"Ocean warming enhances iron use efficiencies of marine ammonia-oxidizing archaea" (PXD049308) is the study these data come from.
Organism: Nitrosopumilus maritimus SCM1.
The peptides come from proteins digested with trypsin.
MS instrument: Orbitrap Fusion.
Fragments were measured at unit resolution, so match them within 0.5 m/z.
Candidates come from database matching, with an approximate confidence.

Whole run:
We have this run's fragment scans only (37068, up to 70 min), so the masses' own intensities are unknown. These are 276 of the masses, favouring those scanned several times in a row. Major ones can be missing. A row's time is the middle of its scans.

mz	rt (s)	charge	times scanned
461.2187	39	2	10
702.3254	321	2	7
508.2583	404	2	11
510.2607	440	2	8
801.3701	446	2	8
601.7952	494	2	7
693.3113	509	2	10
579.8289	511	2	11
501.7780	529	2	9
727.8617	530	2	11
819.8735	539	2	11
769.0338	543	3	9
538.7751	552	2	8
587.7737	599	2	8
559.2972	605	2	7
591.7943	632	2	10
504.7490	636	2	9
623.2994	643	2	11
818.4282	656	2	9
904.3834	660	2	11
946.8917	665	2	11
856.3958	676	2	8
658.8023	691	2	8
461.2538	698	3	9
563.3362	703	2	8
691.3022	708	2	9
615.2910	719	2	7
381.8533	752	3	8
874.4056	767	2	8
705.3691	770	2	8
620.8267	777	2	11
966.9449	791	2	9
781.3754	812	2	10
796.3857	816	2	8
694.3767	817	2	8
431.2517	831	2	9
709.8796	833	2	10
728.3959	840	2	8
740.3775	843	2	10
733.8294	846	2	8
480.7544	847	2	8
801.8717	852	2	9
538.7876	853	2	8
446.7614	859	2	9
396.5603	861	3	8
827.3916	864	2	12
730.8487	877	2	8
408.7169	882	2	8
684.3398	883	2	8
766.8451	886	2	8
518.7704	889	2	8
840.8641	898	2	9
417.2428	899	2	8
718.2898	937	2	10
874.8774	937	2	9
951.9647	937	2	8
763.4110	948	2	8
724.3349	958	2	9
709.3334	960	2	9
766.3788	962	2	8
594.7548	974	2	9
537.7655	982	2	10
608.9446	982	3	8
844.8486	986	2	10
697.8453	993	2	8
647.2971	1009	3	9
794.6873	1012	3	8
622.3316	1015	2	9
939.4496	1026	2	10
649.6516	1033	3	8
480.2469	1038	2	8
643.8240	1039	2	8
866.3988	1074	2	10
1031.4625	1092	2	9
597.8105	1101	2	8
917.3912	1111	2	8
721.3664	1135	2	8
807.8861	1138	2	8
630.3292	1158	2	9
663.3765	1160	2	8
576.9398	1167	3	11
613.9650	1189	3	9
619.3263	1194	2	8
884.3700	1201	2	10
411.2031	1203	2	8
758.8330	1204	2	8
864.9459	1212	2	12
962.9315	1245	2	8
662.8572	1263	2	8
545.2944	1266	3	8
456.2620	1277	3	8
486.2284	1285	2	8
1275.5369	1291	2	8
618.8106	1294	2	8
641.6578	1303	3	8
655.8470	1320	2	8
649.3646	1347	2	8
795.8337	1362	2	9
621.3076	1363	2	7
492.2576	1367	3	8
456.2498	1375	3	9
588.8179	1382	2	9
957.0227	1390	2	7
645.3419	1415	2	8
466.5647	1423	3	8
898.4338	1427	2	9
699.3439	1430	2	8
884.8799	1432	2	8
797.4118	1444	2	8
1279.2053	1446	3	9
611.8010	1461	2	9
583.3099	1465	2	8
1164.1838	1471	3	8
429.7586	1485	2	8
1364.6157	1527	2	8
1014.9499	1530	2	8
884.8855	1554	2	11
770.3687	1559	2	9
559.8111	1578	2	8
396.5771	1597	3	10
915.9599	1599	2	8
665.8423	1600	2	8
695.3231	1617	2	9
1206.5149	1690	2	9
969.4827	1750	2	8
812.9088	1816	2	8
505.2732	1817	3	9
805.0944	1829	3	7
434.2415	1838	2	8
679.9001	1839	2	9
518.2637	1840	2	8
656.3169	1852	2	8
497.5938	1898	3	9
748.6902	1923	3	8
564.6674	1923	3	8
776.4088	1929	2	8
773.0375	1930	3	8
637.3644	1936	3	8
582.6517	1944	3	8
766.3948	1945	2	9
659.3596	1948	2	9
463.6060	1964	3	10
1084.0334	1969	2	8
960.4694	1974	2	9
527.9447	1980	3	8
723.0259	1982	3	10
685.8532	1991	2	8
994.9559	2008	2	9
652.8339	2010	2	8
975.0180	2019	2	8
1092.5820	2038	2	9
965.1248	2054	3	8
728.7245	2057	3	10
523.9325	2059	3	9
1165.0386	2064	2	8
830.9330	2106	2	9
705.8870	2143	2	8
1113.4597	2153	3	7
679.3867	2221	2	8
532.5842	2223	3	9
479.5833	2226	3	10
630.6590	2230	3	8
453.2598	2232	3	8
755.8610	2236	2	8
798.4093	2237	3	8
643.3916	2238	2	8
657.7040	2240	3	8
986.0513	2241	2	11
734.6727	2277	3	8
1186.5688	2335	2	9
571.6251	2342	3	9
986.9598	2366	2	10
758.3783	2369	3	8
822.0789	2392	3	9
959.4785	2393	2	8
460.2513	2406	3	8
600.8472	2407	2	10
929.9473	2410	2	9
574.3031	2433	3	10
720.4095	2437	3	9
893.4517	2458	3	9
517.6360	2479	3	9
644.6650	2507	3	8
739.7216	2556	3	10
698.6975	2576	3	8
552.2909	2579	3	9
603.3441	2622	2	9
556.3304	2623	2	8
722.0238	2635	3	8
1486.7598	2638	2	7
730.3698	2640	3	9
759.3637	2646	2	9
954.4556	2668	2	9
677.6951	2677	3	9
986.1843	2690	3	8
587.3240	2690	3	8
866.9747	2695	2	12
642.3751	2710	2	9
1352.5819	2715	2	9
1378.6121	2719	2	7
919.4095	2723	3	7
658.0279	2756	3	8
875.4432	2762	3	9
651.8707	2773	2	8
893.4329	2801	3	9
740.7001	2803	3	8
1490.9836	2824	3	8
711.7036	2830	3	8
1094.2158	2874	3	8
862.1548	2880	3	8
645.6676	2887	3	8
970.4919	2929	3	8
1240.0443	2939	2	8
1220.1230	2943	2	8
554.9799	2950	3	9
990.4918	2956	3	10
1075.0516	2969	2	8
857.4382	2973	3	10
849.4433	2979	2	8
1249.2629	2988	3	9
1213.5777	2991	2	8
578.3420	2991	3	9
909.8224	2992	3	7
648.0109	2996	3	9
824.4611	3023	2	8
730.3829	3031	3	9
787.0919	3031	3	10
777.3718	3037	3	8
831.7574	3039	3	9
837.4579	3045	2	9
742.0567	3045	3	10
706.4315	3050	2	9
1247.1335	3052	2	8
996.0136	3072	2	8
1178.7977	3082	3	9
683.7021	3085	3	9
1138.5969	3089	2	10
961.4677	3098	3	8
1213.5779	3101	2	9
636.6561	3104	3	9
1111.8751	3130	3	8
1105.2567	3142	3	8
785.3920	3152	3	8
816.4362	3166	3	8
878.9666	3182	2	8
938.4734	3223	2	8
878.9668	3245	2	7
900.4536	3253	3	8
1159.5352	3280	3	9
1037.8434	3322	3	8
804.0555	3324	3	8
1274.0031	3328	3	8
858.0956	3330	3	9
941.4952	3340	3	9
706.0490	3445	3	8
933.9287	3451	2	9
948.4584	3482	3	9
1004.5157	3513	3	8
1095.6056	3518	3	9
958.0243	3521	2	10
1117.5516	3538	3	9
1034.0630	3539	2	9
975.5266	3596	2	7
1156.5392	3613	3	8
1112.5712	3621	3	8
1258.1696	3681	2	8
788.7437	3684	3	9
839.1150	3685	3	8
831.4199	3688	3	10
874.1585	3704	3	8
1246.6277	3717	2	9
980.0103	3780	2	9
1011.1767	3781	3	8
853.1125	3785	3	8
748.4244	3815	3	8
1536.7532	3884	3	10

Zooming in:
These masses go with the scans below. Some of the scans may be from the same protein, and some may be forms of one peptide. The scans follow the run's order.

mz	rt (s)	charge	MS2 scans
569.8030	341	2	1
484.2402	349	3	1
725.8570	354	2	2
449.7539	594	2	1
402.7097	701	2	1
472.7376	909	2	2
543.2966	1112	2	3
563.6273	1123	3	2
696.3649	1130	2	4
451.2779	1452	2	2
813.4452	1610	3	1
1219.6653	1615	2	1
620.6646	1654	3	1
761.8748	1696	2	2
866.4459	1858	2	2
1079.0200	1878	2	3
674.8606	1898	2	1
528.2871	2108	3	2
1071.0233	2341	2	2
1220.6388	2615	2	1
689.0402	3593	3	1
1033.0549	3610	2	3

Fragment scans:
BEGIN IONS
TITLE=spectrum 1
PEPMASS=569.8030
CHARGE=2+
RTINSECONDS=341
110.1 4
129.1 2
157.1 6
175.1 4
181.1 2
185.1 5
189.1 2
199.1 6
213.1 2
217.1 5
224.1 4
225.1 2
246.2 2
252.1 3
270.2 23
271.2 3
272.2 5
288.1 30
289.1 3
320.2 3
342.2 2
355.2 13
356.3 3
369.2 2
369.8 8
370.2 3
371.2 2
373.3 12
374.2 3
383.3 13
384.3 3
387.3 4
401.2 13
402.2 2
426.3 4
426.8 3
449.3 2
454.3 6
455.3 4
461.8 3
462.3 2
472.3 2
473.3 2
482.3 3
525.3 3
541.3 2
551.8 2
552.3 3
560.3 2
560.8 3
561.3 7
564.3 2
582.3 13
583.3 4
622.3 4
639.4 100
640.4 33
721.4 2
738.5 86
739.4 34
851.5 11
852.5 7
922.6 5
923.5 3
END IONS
Peptide: ESAIVGGAAHAR [99%]
Identified fragments: 110.1 [immonium H], 157.1 [y1-H2O], 175.1 [y1], 189.1 [a2], 199.1 [b2-H2O], 217.1 [b2], 246.2 [y2], 270.2 [b3-H2O], 288.1 [b3], 320.2 [y7++], 369.8 [y8++], 373.3 [a4], 383.3 [y3 or b4-H2O], 401.2 [b4], 402.2 [b4 isotope], 426.3 [y9++], 454.3 [y4], 461.8 [y10++], 472.3 [a5], 482.3 [b5-H2O], 525.3 [y5], 560.8 [p-H2O++], 582.3 [y6], 583.3 [y6 isotope], 622.3 [y7-NH3], 639.4 [y7], 640.4 [y7 isotope], 738.5 [y8], 739.4 [y8 isotope], 851.5 [y9], 852.5 [y9 isotope], 922.6 [y10], 923.5 [y10 isotope]

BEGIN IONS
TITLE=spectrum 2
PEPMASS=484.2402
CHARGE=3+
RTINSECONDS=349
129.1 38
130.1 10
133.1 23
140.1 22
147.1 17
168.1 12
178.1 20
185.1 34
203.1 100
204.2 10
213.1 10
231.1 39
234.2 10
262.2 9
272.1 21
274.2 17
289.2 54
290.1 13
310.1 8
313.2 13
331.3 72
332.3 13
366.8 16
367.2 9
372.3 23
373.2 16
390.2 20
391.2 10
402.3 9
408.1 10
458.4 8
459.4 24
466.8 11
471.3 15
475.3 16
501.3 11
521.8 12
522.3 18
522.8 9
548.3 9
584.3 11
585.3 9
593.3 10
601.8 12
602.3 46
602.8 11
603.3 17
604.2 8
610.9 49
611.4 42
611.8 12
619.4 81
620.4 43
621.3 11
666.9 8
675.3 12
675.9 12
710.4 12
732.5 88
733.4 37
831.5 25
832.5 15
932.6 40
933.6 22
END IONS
Peptide: TEC[+57.0215]QTVIC[+57.0215]KPSK [99%]
Identified fragments: 129.1 [y1-H2O], 147.1 [y1], 203.1 [a2], 213.1 [b2-H2O], 231.1 [b2], 234.2 [y2], 313.2 [y3-H2O], 331.3 [y3], 366.8 [y6++], 459.4 [y4], 466.8 [y8++], 501.3 [b4-H2O], 610.9 [y10++], 619.4 [y5], 675.3 [y11++], 732.5 [y6], 733.4 [y6 isotope], 831.5 [y7], 832.5 [y7 isotope], 932.6 [y8], 933.6 [y8 isotope]

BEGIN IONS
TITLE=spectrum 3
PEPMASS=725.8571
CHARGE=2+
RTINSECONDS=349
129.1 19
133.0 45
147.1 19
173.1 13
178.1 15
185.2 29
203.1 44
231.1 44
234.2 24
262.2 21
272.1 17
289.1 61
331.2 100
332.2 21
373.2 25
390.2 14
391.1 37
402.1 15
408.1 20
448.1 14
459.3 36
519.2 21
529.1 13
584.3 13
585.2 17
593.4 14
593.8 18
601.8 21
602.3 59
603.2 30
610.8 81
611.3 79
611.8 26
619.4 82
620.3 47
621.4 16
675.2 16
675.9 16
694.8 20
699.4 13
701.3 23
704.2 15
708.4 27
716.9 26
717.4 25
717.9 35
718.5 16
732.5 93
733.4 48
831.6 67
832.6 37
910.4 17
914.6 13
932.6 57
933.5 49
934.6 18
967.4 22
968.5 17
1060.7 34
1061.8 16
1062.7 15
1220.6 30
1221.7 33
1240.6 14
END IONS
The same neutral mass as scan 2, in a different charge state and at about the same time. Shared peaks include scan 2's y2, y3, y4, y5, y6, y7, y8 and y10++.
Peptide: TEC[+57.0215]QTVIC[+57.0215]KPSK [99%]
Identified fragments: 129.1 [y1-H2O], 147.1 [y1], 203.1 [a2], 231.1 [b2], 234.2 [y2], 331.2 [y3], 373.2 [b3-H2O], 391.1 [b3], 459.3 [y4], 519.2 [b4], 602.3 [b5-H2O or y5-NH3], 610.8 [y10++], 619.4 [y5], 701.3 [b6-H2O], 716.9 [p-H2O++], 732.5 [y6], 733.4 [y6 isotope], 831.6 [y7], 832.6 [y7 isotope], 932.6 [y8], 1060.7 [y9], 1061.8 [y9 isotope], 1220.6 [y10]

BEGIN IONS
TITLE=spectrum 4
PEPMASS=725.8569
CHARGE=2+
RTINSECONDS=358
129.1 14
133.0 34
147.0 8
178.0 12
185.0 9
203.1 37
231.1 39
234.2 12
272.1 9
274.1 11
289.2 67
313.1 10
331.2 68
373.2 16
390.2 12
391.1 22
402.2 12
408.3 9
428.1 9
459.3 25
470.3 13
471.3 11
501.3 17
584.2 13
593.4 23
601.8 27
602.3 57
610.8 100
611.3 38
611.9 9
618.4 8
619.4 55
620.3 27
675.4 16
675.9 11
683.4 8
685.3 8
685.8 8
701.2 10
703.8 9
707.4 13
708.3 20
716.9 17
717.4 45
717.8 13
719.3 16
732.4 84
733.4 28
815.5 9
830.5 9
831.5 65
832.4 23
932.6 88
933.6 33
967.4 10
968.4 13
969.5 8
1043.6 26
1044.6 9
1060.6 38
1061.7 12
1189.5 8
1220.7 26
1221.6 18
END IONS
The same precursor as scan 3 and at about the same time. Recurring here: that scan's y4, y5, y6, y7, y8, y9, y10 and y10++.
Peptide: TEC[+57.0215]QTVIC[+57.0215]KPSK [99%]
Identified fragments: 129.1 [y1-H2O], 147.0 [y1], 203.1 [a2], 231.1 [b2], 234.2 [y2], 331.2 [y3], 373.2 [b3-H2O], 391.1 [b3], 459.3 [y4], 501.3 [b4-H2O], 602.3 [b5-H2O or y5-NH3], 610.8 [y10++], 619.4 [y5], 620.3 [b5], 675.4 [y11++], 716.9 [p-H2O++], 719.3 [b6], 732.4 [y6], 733.4 [y6 isotope], 831.5 [y7], 932.6 [y8], 933.6 [y8 isotope], 1043.6 [y9-NH3], 1044.6 [y9-NH3 isotope], 1060.6 [y9], 1061.7 [y9 isotope], 1220.7 [y10], 1221.6 [y10 isotope]

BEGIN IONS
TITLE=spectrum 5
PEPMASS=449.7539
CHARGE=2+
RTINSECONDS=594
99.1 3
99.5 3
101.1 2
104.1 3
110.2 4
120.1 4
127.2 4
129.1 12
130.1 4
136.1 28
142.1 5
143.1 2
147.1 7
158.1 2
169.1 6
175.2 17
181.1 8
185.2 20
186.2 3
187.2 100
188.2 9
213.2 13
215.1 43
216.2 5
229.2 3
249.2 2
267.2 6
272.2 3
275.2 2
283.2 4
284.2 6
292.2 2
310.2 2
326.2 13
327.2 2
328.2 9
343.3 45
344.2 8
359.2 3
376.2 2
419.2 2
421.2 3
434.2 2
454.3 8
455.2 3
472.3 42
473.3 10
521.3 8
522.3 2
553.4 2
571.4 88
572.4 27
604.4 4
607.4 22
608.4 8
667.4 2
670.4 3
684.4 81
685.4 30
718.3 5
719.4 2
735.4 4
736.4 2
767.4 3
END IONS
Peptide: DVIVEPAR [99%]
Identified fragments: 158.1 [y1-NH3], 175.2 [y1], 187.2 [a2], 215.1 [b2], 229.2 [y2-NH3], 310.2 [b3-H2O], 326.2 [y3-NH3], 328.2 [b3], 343.3 [y3], 454.3 [y4-H2O], 472.3 [y4], 473.3 [y4 isotope], 553.4 [y5-H2O], 571.4 [y5], 572.4 [y5 isotope], 684.4 [y6], 685.4 [y6 isotope]

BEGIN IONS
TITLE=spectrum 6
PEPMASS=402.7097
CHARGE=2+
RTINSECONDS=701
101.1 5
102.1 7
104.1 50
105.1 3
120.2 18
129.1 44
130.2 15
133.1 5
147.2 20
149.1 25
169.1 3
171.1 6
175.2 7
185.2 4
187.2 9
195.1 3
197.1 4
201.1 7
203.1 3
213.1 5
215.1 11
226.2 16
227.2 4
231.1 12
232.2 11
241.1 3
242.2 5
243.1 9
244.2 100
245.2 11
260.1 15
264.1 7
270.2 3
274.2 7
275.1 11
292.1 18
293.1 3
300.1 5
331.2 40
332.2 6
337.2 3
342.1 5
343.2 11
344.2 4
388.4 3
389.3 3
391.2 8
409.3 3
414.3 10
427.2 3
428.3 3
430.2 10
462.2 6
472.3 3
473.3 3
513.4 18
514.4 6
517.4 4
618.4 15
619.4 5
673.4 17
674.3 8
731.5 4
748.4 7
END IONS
Peptide: MC[+57.0215]VAVPK [99%]
Identified fragments: 129.1 [y1-H2O], 147.2 [y1], 226.2 [y2-H2O], 244.2 [y2], 264.1 [a2], 274.2 [b2-H2O], 275.1 [b2-NH3], 292.1 [b2], 337.2 [y6++], 343.2 [y3], 391.2 [b3], 414.3 [y4], 462.2 [b4], 513.4 [y5], 514.4 [y5 isotope], 673.4 [y6], 674.3 [y6 isotope]

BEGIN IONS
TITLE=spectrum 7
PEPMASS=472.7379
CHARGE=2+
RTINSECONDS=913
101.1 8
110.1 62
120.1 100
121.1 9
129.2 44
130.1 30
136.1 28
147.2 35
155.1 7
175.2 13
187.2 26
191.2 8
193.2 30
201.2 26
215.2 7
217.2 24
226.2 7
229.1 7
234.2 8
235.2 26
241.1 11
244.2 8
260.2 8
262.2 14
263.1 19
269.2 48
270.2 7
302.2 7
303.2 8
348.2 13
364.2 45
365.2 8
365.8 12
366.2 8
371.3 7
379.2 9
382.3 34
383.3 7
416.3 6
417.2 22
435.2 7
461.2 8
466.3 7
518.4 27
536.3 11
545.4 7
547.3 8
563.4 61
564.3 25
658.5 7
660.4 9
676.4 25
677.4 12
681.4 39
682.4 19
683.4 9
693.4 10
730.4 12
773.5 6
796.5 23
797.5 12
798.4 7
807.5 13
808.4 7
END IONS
Peptide: HMIPGFDK [99%]
Identified fragments: 120.1 [immonium F], 129.2 [y1-H2O], 147.2 [y1], 241.1 [a2], 244.2 [y2-H2O], 262.2 [y2], 269.2 [b2], 364.2 [b3-H2O], 365.2 [b3-H2O isotope], 382.3 [b3], 383.3 [b3 isotope], 461.2 [b4-H2O], 466.3 [y4], 518.4 [b5-H2O], 536.3 [b5], 545.4 [y5-H2O], 563.4 [y5], 564.3 [y5 isotope], 658.5 [y6-H2O], 676.4 [y6], 677.4 [y6 isotope], 798.4 [b7], 807.5 [y7], 808.4 [y7 isotope]

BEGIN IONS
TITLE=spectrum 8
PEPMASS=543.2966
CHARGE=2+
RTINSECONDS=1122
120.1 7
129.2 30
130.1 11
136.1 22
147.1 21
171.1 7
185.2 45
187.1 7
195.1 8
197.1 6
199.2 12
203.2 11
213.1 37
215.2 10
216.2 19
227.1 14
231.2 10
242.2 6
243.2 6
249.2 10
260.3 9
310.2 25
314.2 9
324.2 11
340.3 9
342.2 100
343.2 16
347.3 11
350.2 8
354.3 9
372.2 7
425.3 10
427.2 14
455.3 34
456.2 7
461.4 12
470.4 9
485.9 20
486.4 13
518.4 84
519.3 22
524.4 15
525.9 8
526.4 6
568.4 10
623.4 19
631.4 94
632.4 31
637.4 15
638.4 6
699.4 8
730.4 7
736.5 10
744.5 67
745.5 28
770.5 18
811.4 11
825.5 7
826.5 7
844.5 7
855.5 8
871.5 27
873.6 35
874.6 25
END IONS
Peptide: DPELIGNSIK [99%]
Identified fragments: 129.2 [y1-H2O], 147.1 [y1], 185.2 [a2], 195.1 [b2-H2O], 213.1 [b2], 242.2 [y2-H2O], 260.3 [y2], 314.2 [a3], 324.2 [b3-H2O], 342.2 [b3], 347.3 [y3], 427.2 [a4], 455.3 [b4], 456.2 [b4 isotope], 461.4 [y4], 485.9 [y9++], 518.4 [y5], 519.3 [y5 isotope], 568.4 [b5], 631.4 [y6], 632.4 [y6 isotope], 744.5 [y7], 745.5 [y7 isotope], 826.5 [b8], 855.5 [y8-H2O], 873.6 [y8], 874.6 [y8 isotope]

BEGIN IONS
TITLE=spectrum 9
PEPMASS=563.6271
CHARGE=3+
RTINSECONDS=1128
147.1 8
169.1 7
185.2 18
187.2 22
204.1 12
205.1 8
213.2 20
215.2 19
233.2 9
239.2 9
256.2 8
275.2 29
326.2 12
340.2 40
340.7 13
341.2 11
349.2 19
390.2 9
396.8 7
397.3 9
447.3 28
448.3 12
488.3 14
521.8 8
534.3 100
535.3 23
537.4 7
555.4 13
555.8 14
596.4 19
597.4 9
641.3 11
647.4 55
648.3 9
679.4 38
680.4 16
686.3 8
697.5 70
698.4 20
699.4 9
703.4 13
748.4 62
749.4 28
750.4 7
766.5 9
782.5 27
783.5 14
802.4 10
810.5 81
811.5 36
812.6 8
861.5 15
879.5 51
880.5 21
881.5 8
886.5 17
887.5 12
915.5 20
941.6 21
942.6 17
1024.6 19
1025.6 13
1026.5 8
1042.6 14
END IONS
Peptide: VRPNETIMTISGDAGK [99%]
Identified fragments: 147.1 [y1], 187.2 [y2-NH3], 204.1 [y2], 239.2 [b2-NH3], 256.2 [b2], 275.2 [y3], 349.2 [b6++], 390.2 [y4], 447.3 [y5], 521.8 [b9++], 534.3 [y6], 535.3 [y6 isotope], 596.4 [b5], 597.4 [b5 isotope], 647.4 [y7], 648.3 [y7 isotope], 679.4 [b6-H2O], 697.5 [b6], 698.4 [b6 isotope], 748.4 [y8], 749.4 [y8 isotope], 782.5 [a7], 810.5 [b7], 811.5 [b7 isotope], 861.5 [y9-H2O], 879.5 [y9], 880.5 [y9 isotope], 941.6 [b8], 1024.6 [b9-H2O], 1025.6 [b9-H2O isotope], 1042.6 [b9]

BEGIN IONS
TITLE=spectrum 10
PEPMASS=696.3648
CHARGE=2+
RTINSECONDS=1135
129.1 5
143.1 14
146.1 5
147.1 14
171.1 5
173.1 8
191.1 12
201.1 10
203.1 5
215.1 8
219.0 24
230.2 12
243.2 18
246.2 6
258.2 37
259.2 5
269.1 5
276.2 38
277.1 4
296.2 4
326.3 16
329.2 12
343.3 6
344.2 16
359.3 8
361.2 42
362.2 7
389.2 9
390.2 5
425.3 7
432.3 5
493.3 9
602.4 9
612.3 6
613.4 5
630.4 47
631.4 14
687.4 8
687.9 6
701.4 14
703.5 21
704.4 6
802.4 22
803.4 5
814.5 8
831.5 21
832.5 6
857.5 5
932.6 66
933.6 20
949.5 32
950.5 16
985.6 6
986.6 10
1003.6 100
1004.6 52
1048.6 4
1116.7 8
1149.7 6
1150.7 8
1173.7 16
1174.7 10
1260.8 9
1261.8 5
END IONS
Peptide: MSGIATQTNELVK [99%]
Identified fragments: 129.1 [y1-H2O], 147.1 [y1], 191.1 [a2], 201.1 [b2-H2O], 219.0 [b2], 246.2 [y2], 258.2 [b3-H2O], 276.2 [b3], 343.3 [y6-H2O++], 359.3 [y3], 361.2 [a4], 389.2 [b4], 432.3 [a5], 602.4 [y5], 687.4 [p-H2O++], 703.5 [y6], 704.4 [y6 isotope], 814.5 [y7-NH3], 831.5 [y7], 832.5 [y7 isotope], 932.6 [y8], 933.6 [y8 isotope], 985.6 [y9-H2O], 986.6 [y9-NH3], 1003.6 [y9], 1004.6 [y9 isotope], 1116.7 [y10], 1173.7 [y11], 1174.7 [y11 isotope], 1260.8 [y12], 1261.8 [y12 isotope]

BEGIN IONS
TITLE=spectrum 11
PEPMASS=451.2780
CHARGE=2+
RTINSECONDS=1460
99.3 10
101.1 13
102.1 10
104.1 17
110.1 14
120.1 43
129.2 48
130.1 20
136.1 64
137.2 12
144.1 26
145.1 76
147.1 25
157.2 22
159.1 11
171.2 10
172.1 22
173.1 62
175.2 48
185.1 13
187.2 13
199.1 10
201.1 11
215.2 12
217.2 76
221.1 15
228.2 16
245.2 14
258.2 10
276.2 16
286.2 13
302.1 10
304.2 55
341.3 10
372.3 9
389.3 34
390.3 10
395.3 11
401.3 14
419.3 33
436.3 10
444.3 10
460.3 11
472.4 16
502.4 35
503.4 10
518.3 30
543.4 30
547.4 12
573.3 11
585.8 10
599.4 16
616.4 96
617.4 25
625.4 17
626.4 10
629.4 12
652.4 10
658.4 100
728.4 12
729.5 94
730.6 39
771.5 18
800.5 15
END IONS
Peptide: TALNLLTR [99%]
Identified fragments: 145.1 [a2], 157.2 [y1-H2O], 173.1 [b2], 175.2 [y1], 258.2 [a3 or y2-H2O], 276.2 [y2], 286.2 [b3], 372.3 [y3-NH3 or a4], 389.3 [y3], 390.3 [y3 isotope], 502.4 [y4], 503.4 [y4 isotope], 599.4 [y5-NH3], 616.4 [y5], 617.4 [y5 isotope], 729.5 [y6], 730.6 [y6 isotope], 800.5 [y7]

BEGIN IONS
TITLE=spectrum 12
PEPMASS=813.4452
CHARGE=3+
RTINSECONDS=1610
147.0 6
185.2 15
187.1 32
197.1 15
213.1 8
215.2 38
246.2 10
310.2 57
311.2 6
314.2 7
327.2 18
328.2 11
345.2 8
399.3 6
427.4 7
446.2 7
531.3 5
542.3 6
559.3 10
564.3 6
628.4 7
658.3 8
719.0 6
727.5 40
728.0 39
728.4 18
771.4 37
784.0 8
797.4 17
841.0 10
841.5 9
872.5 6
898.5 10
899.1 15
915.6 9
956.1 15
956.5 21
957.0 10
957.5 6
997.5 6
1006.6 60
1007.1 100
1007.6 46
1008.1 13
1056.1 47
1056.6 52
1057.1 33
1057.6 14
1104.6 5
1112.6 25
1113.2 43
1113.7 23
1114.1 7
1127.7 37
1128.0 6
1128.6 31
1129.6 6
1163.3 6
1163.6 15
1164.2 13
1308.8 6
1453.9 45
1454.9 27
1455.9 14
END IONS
Peptide: ITIVTDDNIPTKPDNNTAGLVVK [99%]
Identified fragments: 147.0 [y1], 187.1 [a2], 197.1 [b2-H2O], 215.2 [b2], 246.2 [y2], 310.2 [b3-H2O], 327.2 [y3-H2O], 345.2 [y3], 399.3 [a4], 427.4 [b4], 564.3 [y11++], 628.4 [y12++], 727.5 [y14++], 784.0 [y15++], 841.0 [y16++], 872.5 [b8], 898.5 [y17++ or y9-NH3], 915.6 [y9], 956.1 [y18++], 997.5 [y19-H2O++], 1006.6 [y19++], 1056.1 [y20++], 1112.6 [y21++], 1127.7 [y11], 1163.3 [y22++], 1453.9 [y14], 1454.9 [y14 isotope]

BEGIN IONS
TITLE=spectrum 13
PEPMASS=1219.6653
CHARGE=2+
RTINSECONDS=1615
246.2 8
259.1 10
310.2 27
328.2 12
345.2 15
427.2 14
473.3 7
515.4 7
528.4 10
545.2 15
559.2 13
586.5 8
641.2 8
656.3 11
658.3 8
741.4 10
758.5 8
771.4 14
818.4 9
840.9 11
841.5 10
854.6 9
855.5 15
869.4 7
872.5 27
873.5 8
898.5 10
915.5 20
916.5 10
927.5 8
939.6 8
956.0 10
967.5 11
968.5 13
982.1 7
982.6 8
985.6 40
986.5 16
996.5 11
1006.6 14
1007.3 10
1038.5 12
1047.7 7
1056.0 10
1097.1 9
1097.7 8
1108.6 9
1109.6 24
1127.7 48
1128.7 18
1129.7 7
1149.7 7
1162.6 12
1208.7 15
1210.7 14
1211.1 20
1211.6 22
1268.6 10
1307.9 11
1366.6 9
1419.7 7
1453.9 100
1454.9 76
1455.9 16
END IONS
Same neutral mass as scan 12, at another charge and at about the same time. The peaks in common include scan 12's y3, y9, y11, y14, y16++, y18++, y19++ and y20++.
Peptide: ITIVTDDNIPTKPDNNTAGLVVK [99%]
Identified fragments: 246.2 [y2], 310.2 [b3-H2O], 328.2 [b3], 345.2 [y3], 427.2 [b4], 515.4 [y5], 528.4 [b5], 586.5 [y6], 741.4 [b7-NH3], 758.5 [b7], 840.9 [y16++], 854.6 [b8-H2O], 855.5 [b8-NH3], 872.5 [b8], 873.5 [b8 isotope], 898.5 [y17++ or y9-NH3], 915.5 [y9], 916.5 [y9 isotope], 956.0 [y18++], 967.5 [b9-H2O], 968.5 [b9-NH3], 982.1 [b19-H2O++], 985.6 [b9], 986.5 [b9 isotope], 1006.6 [y19++], 1056.0 [y20++], 1097.1 [b21++], 1127.7 [y11], 1128.7 [y11 isotope], 1210.7 [p-H2O++], 1453.9 [y14], 1454.9 [y14 isotope]

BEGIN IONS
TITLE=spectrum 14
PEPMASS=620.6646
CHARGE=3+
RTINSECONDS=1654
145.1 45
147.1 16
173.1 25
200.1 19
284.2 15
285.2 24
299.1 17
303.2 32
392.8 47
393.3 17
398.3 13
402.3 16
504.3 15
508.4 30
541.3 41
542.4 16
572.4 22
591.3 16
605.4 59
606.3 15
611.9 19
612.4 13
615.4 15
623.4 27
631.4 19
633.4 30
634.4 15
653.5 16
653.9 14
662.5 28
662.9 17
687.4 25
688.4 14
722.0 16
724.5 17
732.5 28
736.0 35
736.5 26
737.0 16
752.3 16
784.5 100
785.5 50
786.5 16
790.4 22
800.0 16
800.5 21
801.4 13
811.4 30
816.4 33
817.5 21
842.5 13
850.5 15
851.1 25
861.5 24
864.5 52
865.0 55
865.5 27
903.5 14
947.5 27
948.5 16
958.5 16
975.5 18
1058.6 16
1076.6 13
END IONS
Peptide: KFEVEVENTPDAVLAAK [99%]
Identified fragments: 145.1 [y3++], 147.1 [y1], 200.1 [y2-H2O], 392.8 [y8++], 402.3 [y4], 504.3 [b4], 572.4 [y6], 605.4 [a5 or y12-H2O++], 633.4 [b5], 634.4 [b5 isotope], 687.4 [y7], 688.4 [y7 isotope], 732.5 [b6], 784.5 [y8], 785.5 [y8 isotope], 861.5 [b7], 975.5 [b8], 1076.6 [b9]

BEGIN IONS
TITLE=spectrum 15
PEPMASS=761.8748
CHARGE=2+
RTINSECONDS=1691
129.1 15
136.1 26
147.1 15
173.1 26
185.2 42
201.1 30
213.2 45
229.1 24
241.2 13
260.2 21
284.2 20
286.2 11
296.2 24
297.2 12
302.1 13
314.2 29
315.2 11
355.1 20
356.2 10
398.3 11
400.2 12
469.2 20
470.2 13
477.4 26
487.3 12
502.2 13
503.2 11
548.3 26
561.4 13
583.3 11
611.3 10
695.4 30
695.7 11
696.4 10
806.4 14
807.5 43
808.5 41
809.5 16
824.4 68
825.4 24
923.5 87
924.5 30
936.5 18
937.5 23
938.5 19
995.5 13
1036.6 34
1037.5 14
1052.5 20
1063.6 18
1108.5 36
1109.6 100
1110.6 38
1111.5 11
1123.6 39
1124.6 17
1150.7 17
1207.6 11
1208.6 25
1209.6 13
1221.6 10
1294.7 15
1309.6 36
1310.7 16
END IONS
Peptide: LDGNSLVEFAGSGEK [99%]
Identified fragments: 129.1 [y1-H2O], 147.1 [y1], 201.1 [a2], 229.1 [b2], 286.2 [b3], 400.2 [b4], 469.2 [b5-H2O], 477.4 [y5], 487.3 [b5], 548.3 [y6], 583.3 [b6-NH3], 695.4 [y7], 806.4 [y8-H2O], 807.5 [y8-NH3], 824.4 [y8], 825.4 [y8 isotope], 923.5 [y9], 924.5 [y9 isotope], 1036.6 [y10], 1037.5 [y10 isotope], 1123.6 [y11], 1124.6 [y11 isotope], 1294.7 [y13]

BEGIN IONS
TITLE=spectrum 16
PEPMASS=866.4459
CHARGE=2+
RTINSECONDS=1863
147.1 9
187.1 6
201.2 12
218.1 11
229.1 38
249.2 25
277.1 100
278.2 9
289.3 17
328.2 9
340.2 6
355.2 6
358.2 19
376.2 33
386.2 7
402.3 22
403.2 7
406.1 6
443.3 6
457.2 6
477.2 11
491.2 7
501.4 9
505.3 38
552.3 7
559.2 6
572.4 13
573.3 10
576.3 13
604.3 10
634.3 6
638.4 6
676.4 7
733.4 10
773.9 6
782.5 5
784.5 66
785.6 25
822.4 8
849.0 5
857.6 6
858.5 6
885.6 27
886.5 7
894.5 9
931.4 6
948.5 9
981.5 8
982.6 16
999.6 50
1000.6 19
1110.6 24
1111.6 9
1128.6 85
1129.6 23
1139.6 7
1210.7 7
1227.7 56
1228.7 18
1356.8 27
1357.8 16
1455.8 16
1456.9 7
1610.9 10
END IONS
Compared with scan 14, this peptide measures about 128.09 Da lighter. Shared peaks include scan 14's y1, y4, y6 and y8. Moved by the same mass: scan 14's b4 to 376.2 (b3 here), b5 to 505.3 (b4 here), b6 to 604.3 (b5 here), b7 to 733.4 (b6 here), b9 to 948.5 (b8 here).
Peptide: FEVEVENTPDAVLAAK [99%]
Identified fragments: 147.1 [y1], 201.2 [y2-NH3], 218.1 [y2], 249.2 [a2], 277.1 [b2], 289.3 [y3], 358.2 [b3-H2O], 376.2 [b3], 402.3 [y4], 403.2 [y4 isotope], 443.3 [y9++], 477.2 [a4], 501.4 [y5], 505.3 [b4], 572.4 [y6], 576.3 [a5], 604.3 [b5], 733.4 [b6], 784.5 [y8], 785.6 [y8 isotope], 857.6 [p-H2O++], 885.6 [y9], 886.5 [y9 isotope], 931.4 [b8-NH3], 948.5 [b8], 981.5 [y10-H2O], 982.6 [y10-NH3], 999.6 [y10], 1000.6 [y10 isotope], 1110.6 [y11-H2O], 1128.6 [y11], 1129.6 [y11 isotope], 1210.7 [y12-NH3], 1227.7 [y12], 1228.7 [y12 isotope], 1356.8 [y13], 1357.8 [y13 isotope], 1455.8 [y14], 1456.9 [y14 isotope]

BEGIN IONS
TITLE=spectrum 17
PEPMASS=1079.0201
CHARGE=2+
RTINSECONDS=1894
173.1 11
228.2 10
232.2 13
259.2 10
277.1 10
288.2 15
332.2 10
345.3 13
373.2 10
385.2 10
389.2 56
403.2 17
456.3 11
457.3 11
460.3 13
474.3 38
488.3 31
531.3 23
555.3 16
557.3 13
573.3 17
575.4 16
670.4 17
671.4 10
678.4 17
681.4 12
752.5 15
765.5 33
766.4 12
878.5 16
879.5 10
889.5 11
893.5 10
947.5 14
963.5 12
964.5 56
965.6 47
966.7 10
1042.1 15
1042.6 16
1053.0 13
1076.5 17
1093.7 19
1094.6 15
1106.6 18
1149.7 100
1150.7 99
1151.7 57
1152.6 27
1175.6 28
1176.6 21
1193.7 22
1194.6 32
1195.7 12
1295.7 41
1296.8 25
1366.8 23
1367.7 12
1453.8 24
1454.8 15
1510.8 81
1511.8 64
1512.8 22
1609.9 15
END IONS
Peptide: GVPAGFGM[+15.9949]GSSAASAAATAVAFDK [60%] or something else [40%]
Identified fragments: 893.5 [y9], 947.5 [y10-NH3 or b11-NH3], 964.5 [b11 or y10], 1106.6 [b13], 1175.6 [b14-H2O], 1176.6 [b14-H2O isotope], 1193.7 [y13], 1367.7 [y15]

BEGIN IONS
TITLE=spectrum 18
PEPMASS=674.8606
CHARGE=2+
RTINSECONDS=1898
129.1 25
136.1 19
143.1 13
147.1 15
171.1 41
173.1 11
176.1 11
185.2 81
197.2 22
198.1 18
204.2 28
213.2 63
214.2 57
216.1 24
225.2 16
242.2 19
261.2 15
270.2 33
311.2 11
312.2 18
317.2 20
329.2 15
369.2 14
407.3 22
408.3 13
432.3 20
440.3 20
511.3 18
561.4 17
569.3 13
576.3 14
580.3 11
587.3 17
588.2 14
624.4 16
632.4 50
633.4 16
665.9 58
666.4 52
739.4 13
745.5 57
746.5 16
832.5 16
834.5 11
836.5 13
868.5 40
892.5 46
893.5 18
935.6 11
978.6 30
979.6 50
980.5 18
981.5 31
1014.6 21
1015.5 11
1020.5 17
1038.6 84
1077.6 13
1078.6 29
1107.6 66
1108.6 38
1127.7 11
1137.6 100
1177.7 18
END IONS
Peptide: QLSQFLAEDIGK [99%]
Identified fragments: 129.1 [y1-H2O], 147.1 [y1], 204.2 [y2], 225.2 [b2-NH3], 242.2 [b2], 311.2 [b3-H2O], 312.2 [b3-NH3], 317.2 [y3], 329.2 [b3], 432.3 [y4], 440.3 [b4-NH3], 561.4 [y5], 576.3 [a5], 587.3 [b5-NH3], 632.4 [y6], 633.4 [y6 isotope], 665.9 [p-H2O++], 745.5 [y7], 746.5 [y7 isotope], 892.5 [y8], 893.5 [y8 isotope], 1014.6 [b9-H2O], 1020.5 [y9], 1107.6 [y10], 1108.6 [y10 isotope], 1127.7 [b10-H2O]

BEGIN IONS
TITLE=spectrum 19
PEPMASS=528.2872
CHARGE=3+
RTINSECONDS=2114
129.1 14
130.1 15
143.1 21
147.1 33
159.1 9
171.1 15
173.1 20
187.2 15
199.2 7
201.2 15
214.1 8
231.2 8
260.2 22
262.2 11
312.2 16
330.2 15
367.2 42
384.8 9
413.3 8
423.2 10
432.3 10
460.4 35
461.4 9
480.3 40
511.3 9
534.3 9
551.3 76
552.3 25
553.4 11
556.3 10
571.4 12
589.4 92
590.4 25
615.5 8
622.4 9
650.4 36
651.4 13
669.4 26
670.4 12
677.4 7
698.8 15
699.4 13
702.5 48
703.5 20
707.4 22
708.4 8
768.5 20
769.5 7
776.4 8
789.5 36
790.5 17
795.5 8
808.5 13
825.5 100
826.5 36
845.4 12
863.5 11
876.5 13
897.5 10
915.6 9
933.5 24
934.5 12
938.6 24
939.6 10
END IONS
Peptide: DNHIAVGSSLESLIK [99%]
Identified fragments: 129.1 [y1-H2O], 130.1 [y1-NH3], 147.1 [y1], 187.2 [y3++], 260.2 [y2], 367.2 [b3], 432.3 [b9-H2O++], 460.4 [y4], 461.4 [y4 isotope], 480.3 [b4], 534.3 [b5-NH3], 551.3 [b5], 571.4 [y5-H2O], 589.4 [y5], 590.4 [y5 isotope], 622.4 [a6], 650.4 [b6], 651.4 [b6 isotope], 677.4 [y13++], 702.5 [y6], 703.5 [y6 isotope], 707.4 [b7], 708.4 [b7 isotope], 776.4 [b8-H2O], 789.5 [y7], 790.5 [y7 isotope], 863.5 [b9-H2O], 876.5 [y8], 915.6 [y9-H2O], 933.5 [y9], 934.5 [y9 isotope]

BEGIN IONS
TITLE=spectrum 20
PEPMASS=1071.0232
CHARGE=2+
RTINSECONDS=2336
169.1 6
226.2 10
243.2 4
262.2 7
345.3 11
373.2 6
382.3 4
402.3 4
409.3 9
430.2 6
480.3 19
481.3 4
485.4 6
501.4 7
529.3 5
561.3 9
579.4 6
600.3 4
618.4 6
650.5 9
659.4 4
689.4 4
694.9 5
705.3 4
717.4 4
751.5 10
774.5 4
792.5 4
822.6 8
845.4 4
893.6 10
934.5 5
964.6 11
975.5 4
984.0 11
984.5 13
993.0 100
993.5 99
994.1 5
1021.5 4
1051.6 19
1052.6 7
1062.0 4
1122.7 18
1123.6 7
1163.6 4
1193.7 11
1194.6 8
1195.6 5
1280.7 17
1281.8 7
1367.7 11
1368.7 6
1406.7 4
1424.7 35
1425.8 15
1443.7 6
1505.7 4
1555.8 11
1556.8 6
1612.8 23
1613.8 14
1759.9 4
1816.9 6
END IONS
Peptide: GVPAGFGMGSSAASAAATAVAFDK [99%]
Identified fragments: 226.2 [a3], 262.2 [y2], 382.3 [b5], 409.3 [y3], 480.3 [y4], 481.3 [y4 isotope], 501.4 [a6], 529.3 [b6], 561.3 [y5-H2O], 579.4 [y5], 650.5 [y6], 689.4 [a8], 717.4 [b8], 751.5 [y7], 774.5 [b9], 822.6 [y8], 893.6 [y9], 964.6 [y10], 984.0 [y22-H2O++], 993.0 [y22++], 1051.6 [y11], 1052.6 [y11 isotope], 1062.0 [p-H2O++], 1122.7 [y12], 1123.6 [y12 isotope], 1193.7 [y13], 1194.6 [y13 isotope], 1280.7 [y14], 1281.8 [y14 isotope], 1367.7 [y15], 1368.7 [y15 isotope], 1406.7 [y16-H2O], 1424.7 [y16], 1425.8 [y16 isotope], 1555.8 [y17], 1556.8 [y17 isotope], 1612.8 [y18], 1613.8 [y18 isotope], 1759.9 [y19], 1816.9 [y20]

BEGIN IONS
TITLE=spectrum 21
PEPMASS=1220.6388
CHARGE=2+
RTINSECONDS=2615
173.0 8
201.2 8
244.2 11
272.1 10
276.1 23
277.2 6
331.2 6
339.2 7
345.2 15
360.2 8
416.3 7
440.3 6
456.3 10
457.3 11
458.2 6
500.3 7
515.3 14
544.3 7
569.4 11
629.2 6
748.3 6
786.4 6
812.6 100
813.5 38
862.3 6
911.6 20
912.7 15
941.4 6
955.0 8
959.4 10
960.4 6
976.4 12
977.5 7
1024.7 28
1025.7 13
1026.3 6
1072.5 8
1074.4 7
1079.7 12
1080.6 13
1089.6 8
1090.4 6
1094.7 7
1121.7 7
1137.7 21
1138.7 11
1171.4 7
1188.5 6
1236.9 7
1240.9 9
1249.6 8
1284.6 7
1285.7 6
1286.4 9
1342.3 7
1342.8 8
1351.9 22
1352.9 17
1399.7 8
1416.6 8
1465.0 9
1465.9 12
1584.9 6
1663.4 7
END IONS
Peptide: IDC[+57.0215]ETENNLDVILVPTVGITPK [99%]
Identified fragments: 201.2 [a2], 244.2 [y2], 345.2 [y3], 440.3 [y4-H2O], 500.3 [b4-H2O], 515.3 [y5], 569.4 [y11++], 748.3 [b6], 812.6 [y8], 813.5 [y8 isotope], 862.3 [b7], 911.6 [y9], 959.4 [b8-NH3], 960.4 [b8-NH3 isotope], 976.4 [b8], 977.5 [b8 isotope], 1024.7 [y10], 1025.7 [y10 isotope], 1072.5 [b9-NH3], 1089.6 [b9], 1090.4 [b9 isotope], 1137.7 [y11], 1138.7 [y11 isotope], 1236.9 [y12], 1351.9 [y13], 1352.9 [y13 isotope], 1399.7 [b12-NH3], 1416.6 [b12], 1465.0 [y14]

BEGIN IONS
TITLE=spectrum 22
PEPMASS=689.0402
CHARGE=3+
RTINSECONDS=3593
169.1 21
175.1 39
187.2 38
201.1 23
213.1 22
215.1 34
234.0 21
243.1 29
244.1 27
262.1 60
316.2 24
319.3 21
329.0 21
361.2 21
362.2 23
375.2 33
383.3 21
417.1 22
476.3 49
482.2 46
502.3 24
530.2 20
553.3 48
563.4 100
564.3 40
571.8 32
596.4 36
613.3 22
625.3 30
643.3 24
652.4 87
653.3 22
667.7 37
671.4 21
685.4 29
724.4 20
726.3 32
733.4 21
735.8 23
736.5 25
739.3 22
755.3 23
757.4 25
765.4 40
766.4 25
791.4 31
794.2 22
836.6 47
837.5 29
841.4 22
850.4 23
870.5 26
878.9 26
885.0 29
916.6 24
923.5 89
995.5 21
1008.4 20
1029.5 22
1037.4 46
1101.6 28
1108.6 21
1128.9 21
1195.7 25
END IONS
Peptide: LTDSILNLSNASAIVAGFMK [99%]
Identified fragments: 187.2 [a2], 213.1 [y3++], 215.1 [b2], 383.3 [y7++], 417.1 [b4], 482.2 [y4], 502.3 [a5], 530.2 [b5], 553.3 [y5], 571.8 [b11++], 625.3 [b6-H2O], 643.3 [b6], 652.4 [y6], 653.3 [y6 isotope], 739.3 [b7-H2O], 757.4 [b7], 765.4 [y7], 766.4 [y7 isotope], 836.6 [y8], 837.5 [y8 isotope], 870.5 [b8], 923.5 [y9], 1108.6 [y11], 1195.7 [y12]

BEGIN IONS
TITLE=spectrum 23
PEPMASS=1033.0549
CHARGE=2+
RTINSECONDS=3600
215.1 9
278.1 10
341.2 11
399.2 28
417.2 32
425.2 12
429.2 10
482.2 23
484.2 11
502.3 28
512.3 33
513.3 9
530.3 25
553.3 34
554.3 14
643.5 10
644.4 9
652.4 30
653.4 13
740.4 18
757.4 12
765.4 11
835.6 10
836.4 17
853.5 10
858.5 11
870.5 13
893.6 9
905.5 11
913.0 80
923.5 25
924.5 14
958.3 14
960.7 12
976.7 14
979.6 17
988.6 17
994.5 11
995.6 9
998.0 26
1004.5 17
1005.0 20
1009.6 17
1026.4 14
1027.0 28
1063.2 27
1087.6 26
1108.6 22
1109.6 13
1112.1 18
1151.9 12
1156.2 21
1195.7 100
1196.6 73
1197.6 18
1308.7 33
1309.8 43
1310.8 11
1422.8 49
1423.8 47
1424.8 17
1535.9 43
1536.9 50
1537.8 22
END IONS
The same neutral mass as scan 22, in a different charge state and at about the same time. The peaks in common include that scan's y4, y5, y6, y7, y8, y9, y11 and y12.
Peptide: LTDSILNLSNASAIVAGFMK [99%]
Identified fragments: 215.1 [b2], 278.1 [y2], 399.2 [b4-H2O], 417.2 [b4], 425.2 [y3], 482.2 [y4], 502.3 [a5], 512.3 [b5-H2O], 513.3 [b5-H2O isotope], 530.3 [b5], 553.3 [y5], 554.3 [y5 isotope], 643.5 [b6], 652.4 [y6], 653.4 [y6 isotope], 740.4 [b7-NH3], 757.4 [b7], 765.4 [y7], 836.4 [y8], 853.5 [b8-NH3], 870.5 [b8], 905.5 [y9-H2O], 923.5 [y9], 924.5 [y9 isotope], 976.7 [y19++], 994.5 [y10], 1108.6 [y11], 1109.6 [y11 isotope], 1195.7 [y12], 1196.6 [y12 isotope], 1308.7 [y13], 1422.8 [y14], 1423.8 [y14 isotope], 1535.9 [y15], 1536.9 [y15 isotope]

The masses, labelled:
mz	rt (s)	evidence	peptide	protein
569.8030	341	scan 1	ESAIVGGAAHAR	Nicotinate-nucleotide pyrophosphorylase [carboxylating] (A9A1F4)
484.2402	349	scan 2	TEC[+57.0215]QTVIC[+57.0215]KPSK	thrB
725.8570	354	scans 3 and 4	TEC[+57.0215]QTVIC[+57.0215]KPSK	thrB
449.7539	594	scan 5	DVIVEPAR	thrB
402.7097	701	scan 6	MC[+57.0215]VAVPK	thrB
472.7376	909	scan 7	HMIPGFDK	thrB
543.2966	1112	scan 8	DPELIGNSIK	thrB
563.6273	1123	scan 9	VRPNETIMTISGDAGK	Nicotinate-nucleotide pyrophosphorylase [carboxylating] (A9A1F4)
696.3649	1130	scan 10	MSGIATQTNELVK	Nicotinate-nucleotide pyrophosphorylase [carboxylating] (A9A1F4)
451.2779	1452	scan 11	TALNLLTR	Nicotinate-nucleotide pyrophosphorylase [carboxylating] (A9A1F4)
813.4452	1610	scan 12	ITIVTDDNIPTKPDNNTAGLVVK	thrB
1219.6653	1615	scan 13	ITIVTDDNIPTKPDNNTAGLVVK	thrB
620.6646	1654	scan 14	KFEVEVENTPDAVLAAK	Nicotinate-nucleotide pyrophosphorylase [carboxylating] (A9A1F4)
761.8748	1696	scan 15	LDGNSLVEFAGSGEK	thrB
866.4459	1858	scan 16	FEVEVENTPDAVLAAK	Nicotinate-nucleotide pyrophosphorylase [carboxylating] (A9A1F4)
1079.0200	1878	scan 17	GVPAGFGM[+15.9949]GSSAASAAATAVAFDK (uncertain)	thrB, if the peptide is right
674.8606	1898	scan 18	QLSQFLAEDIGK	Nicotinate-nucleotide pyrophosphorylase [carboxylating] (A9A1F4)
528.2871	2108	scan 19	DNHIAVGSSLESLIK	Nicotinate-nucleotide pyrophosphorylase [carboxylating] (A9A1F4)
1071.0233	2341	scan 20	GVPAGFGMGSSAASAAATAVAFDK	thrB
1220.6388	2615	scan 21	IDC[+57.0215]ETENNLDVILVPTVGITPK	5-formyltetrahydrofolate cyclo-ligase (A9A4N6)
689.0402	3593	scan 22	LTDSILNLSNASAIVAGFMK	thrB
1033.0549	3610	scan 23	LTDSILNLSNASAIVAGFMK	thrB

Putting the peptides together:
- Scans 1, 9, 10, 11, 14, 16, 18 and 19: 8 peptides of Nicotinate-nucleotide pyrophosphorylase [carboxylating] (Nmar_1237, A9A1F4). These scans cover residues 9-20, 41-52, 72-87, 94-114, 160-174 and 182-198 of its 272 residues.
- Scans 2, 3, 4, 5, 6, 7, 8, 12, 13, 15, 20, 22 and 23: 9 peptides of Homoserine kinase (thrB, A9A532). These scans cover residues 43-65, 84-107, 113-127, 167-173, 194-213, 215-232, 234-241 and 289-300 of its 307 residues. Scan 17 may belong here too.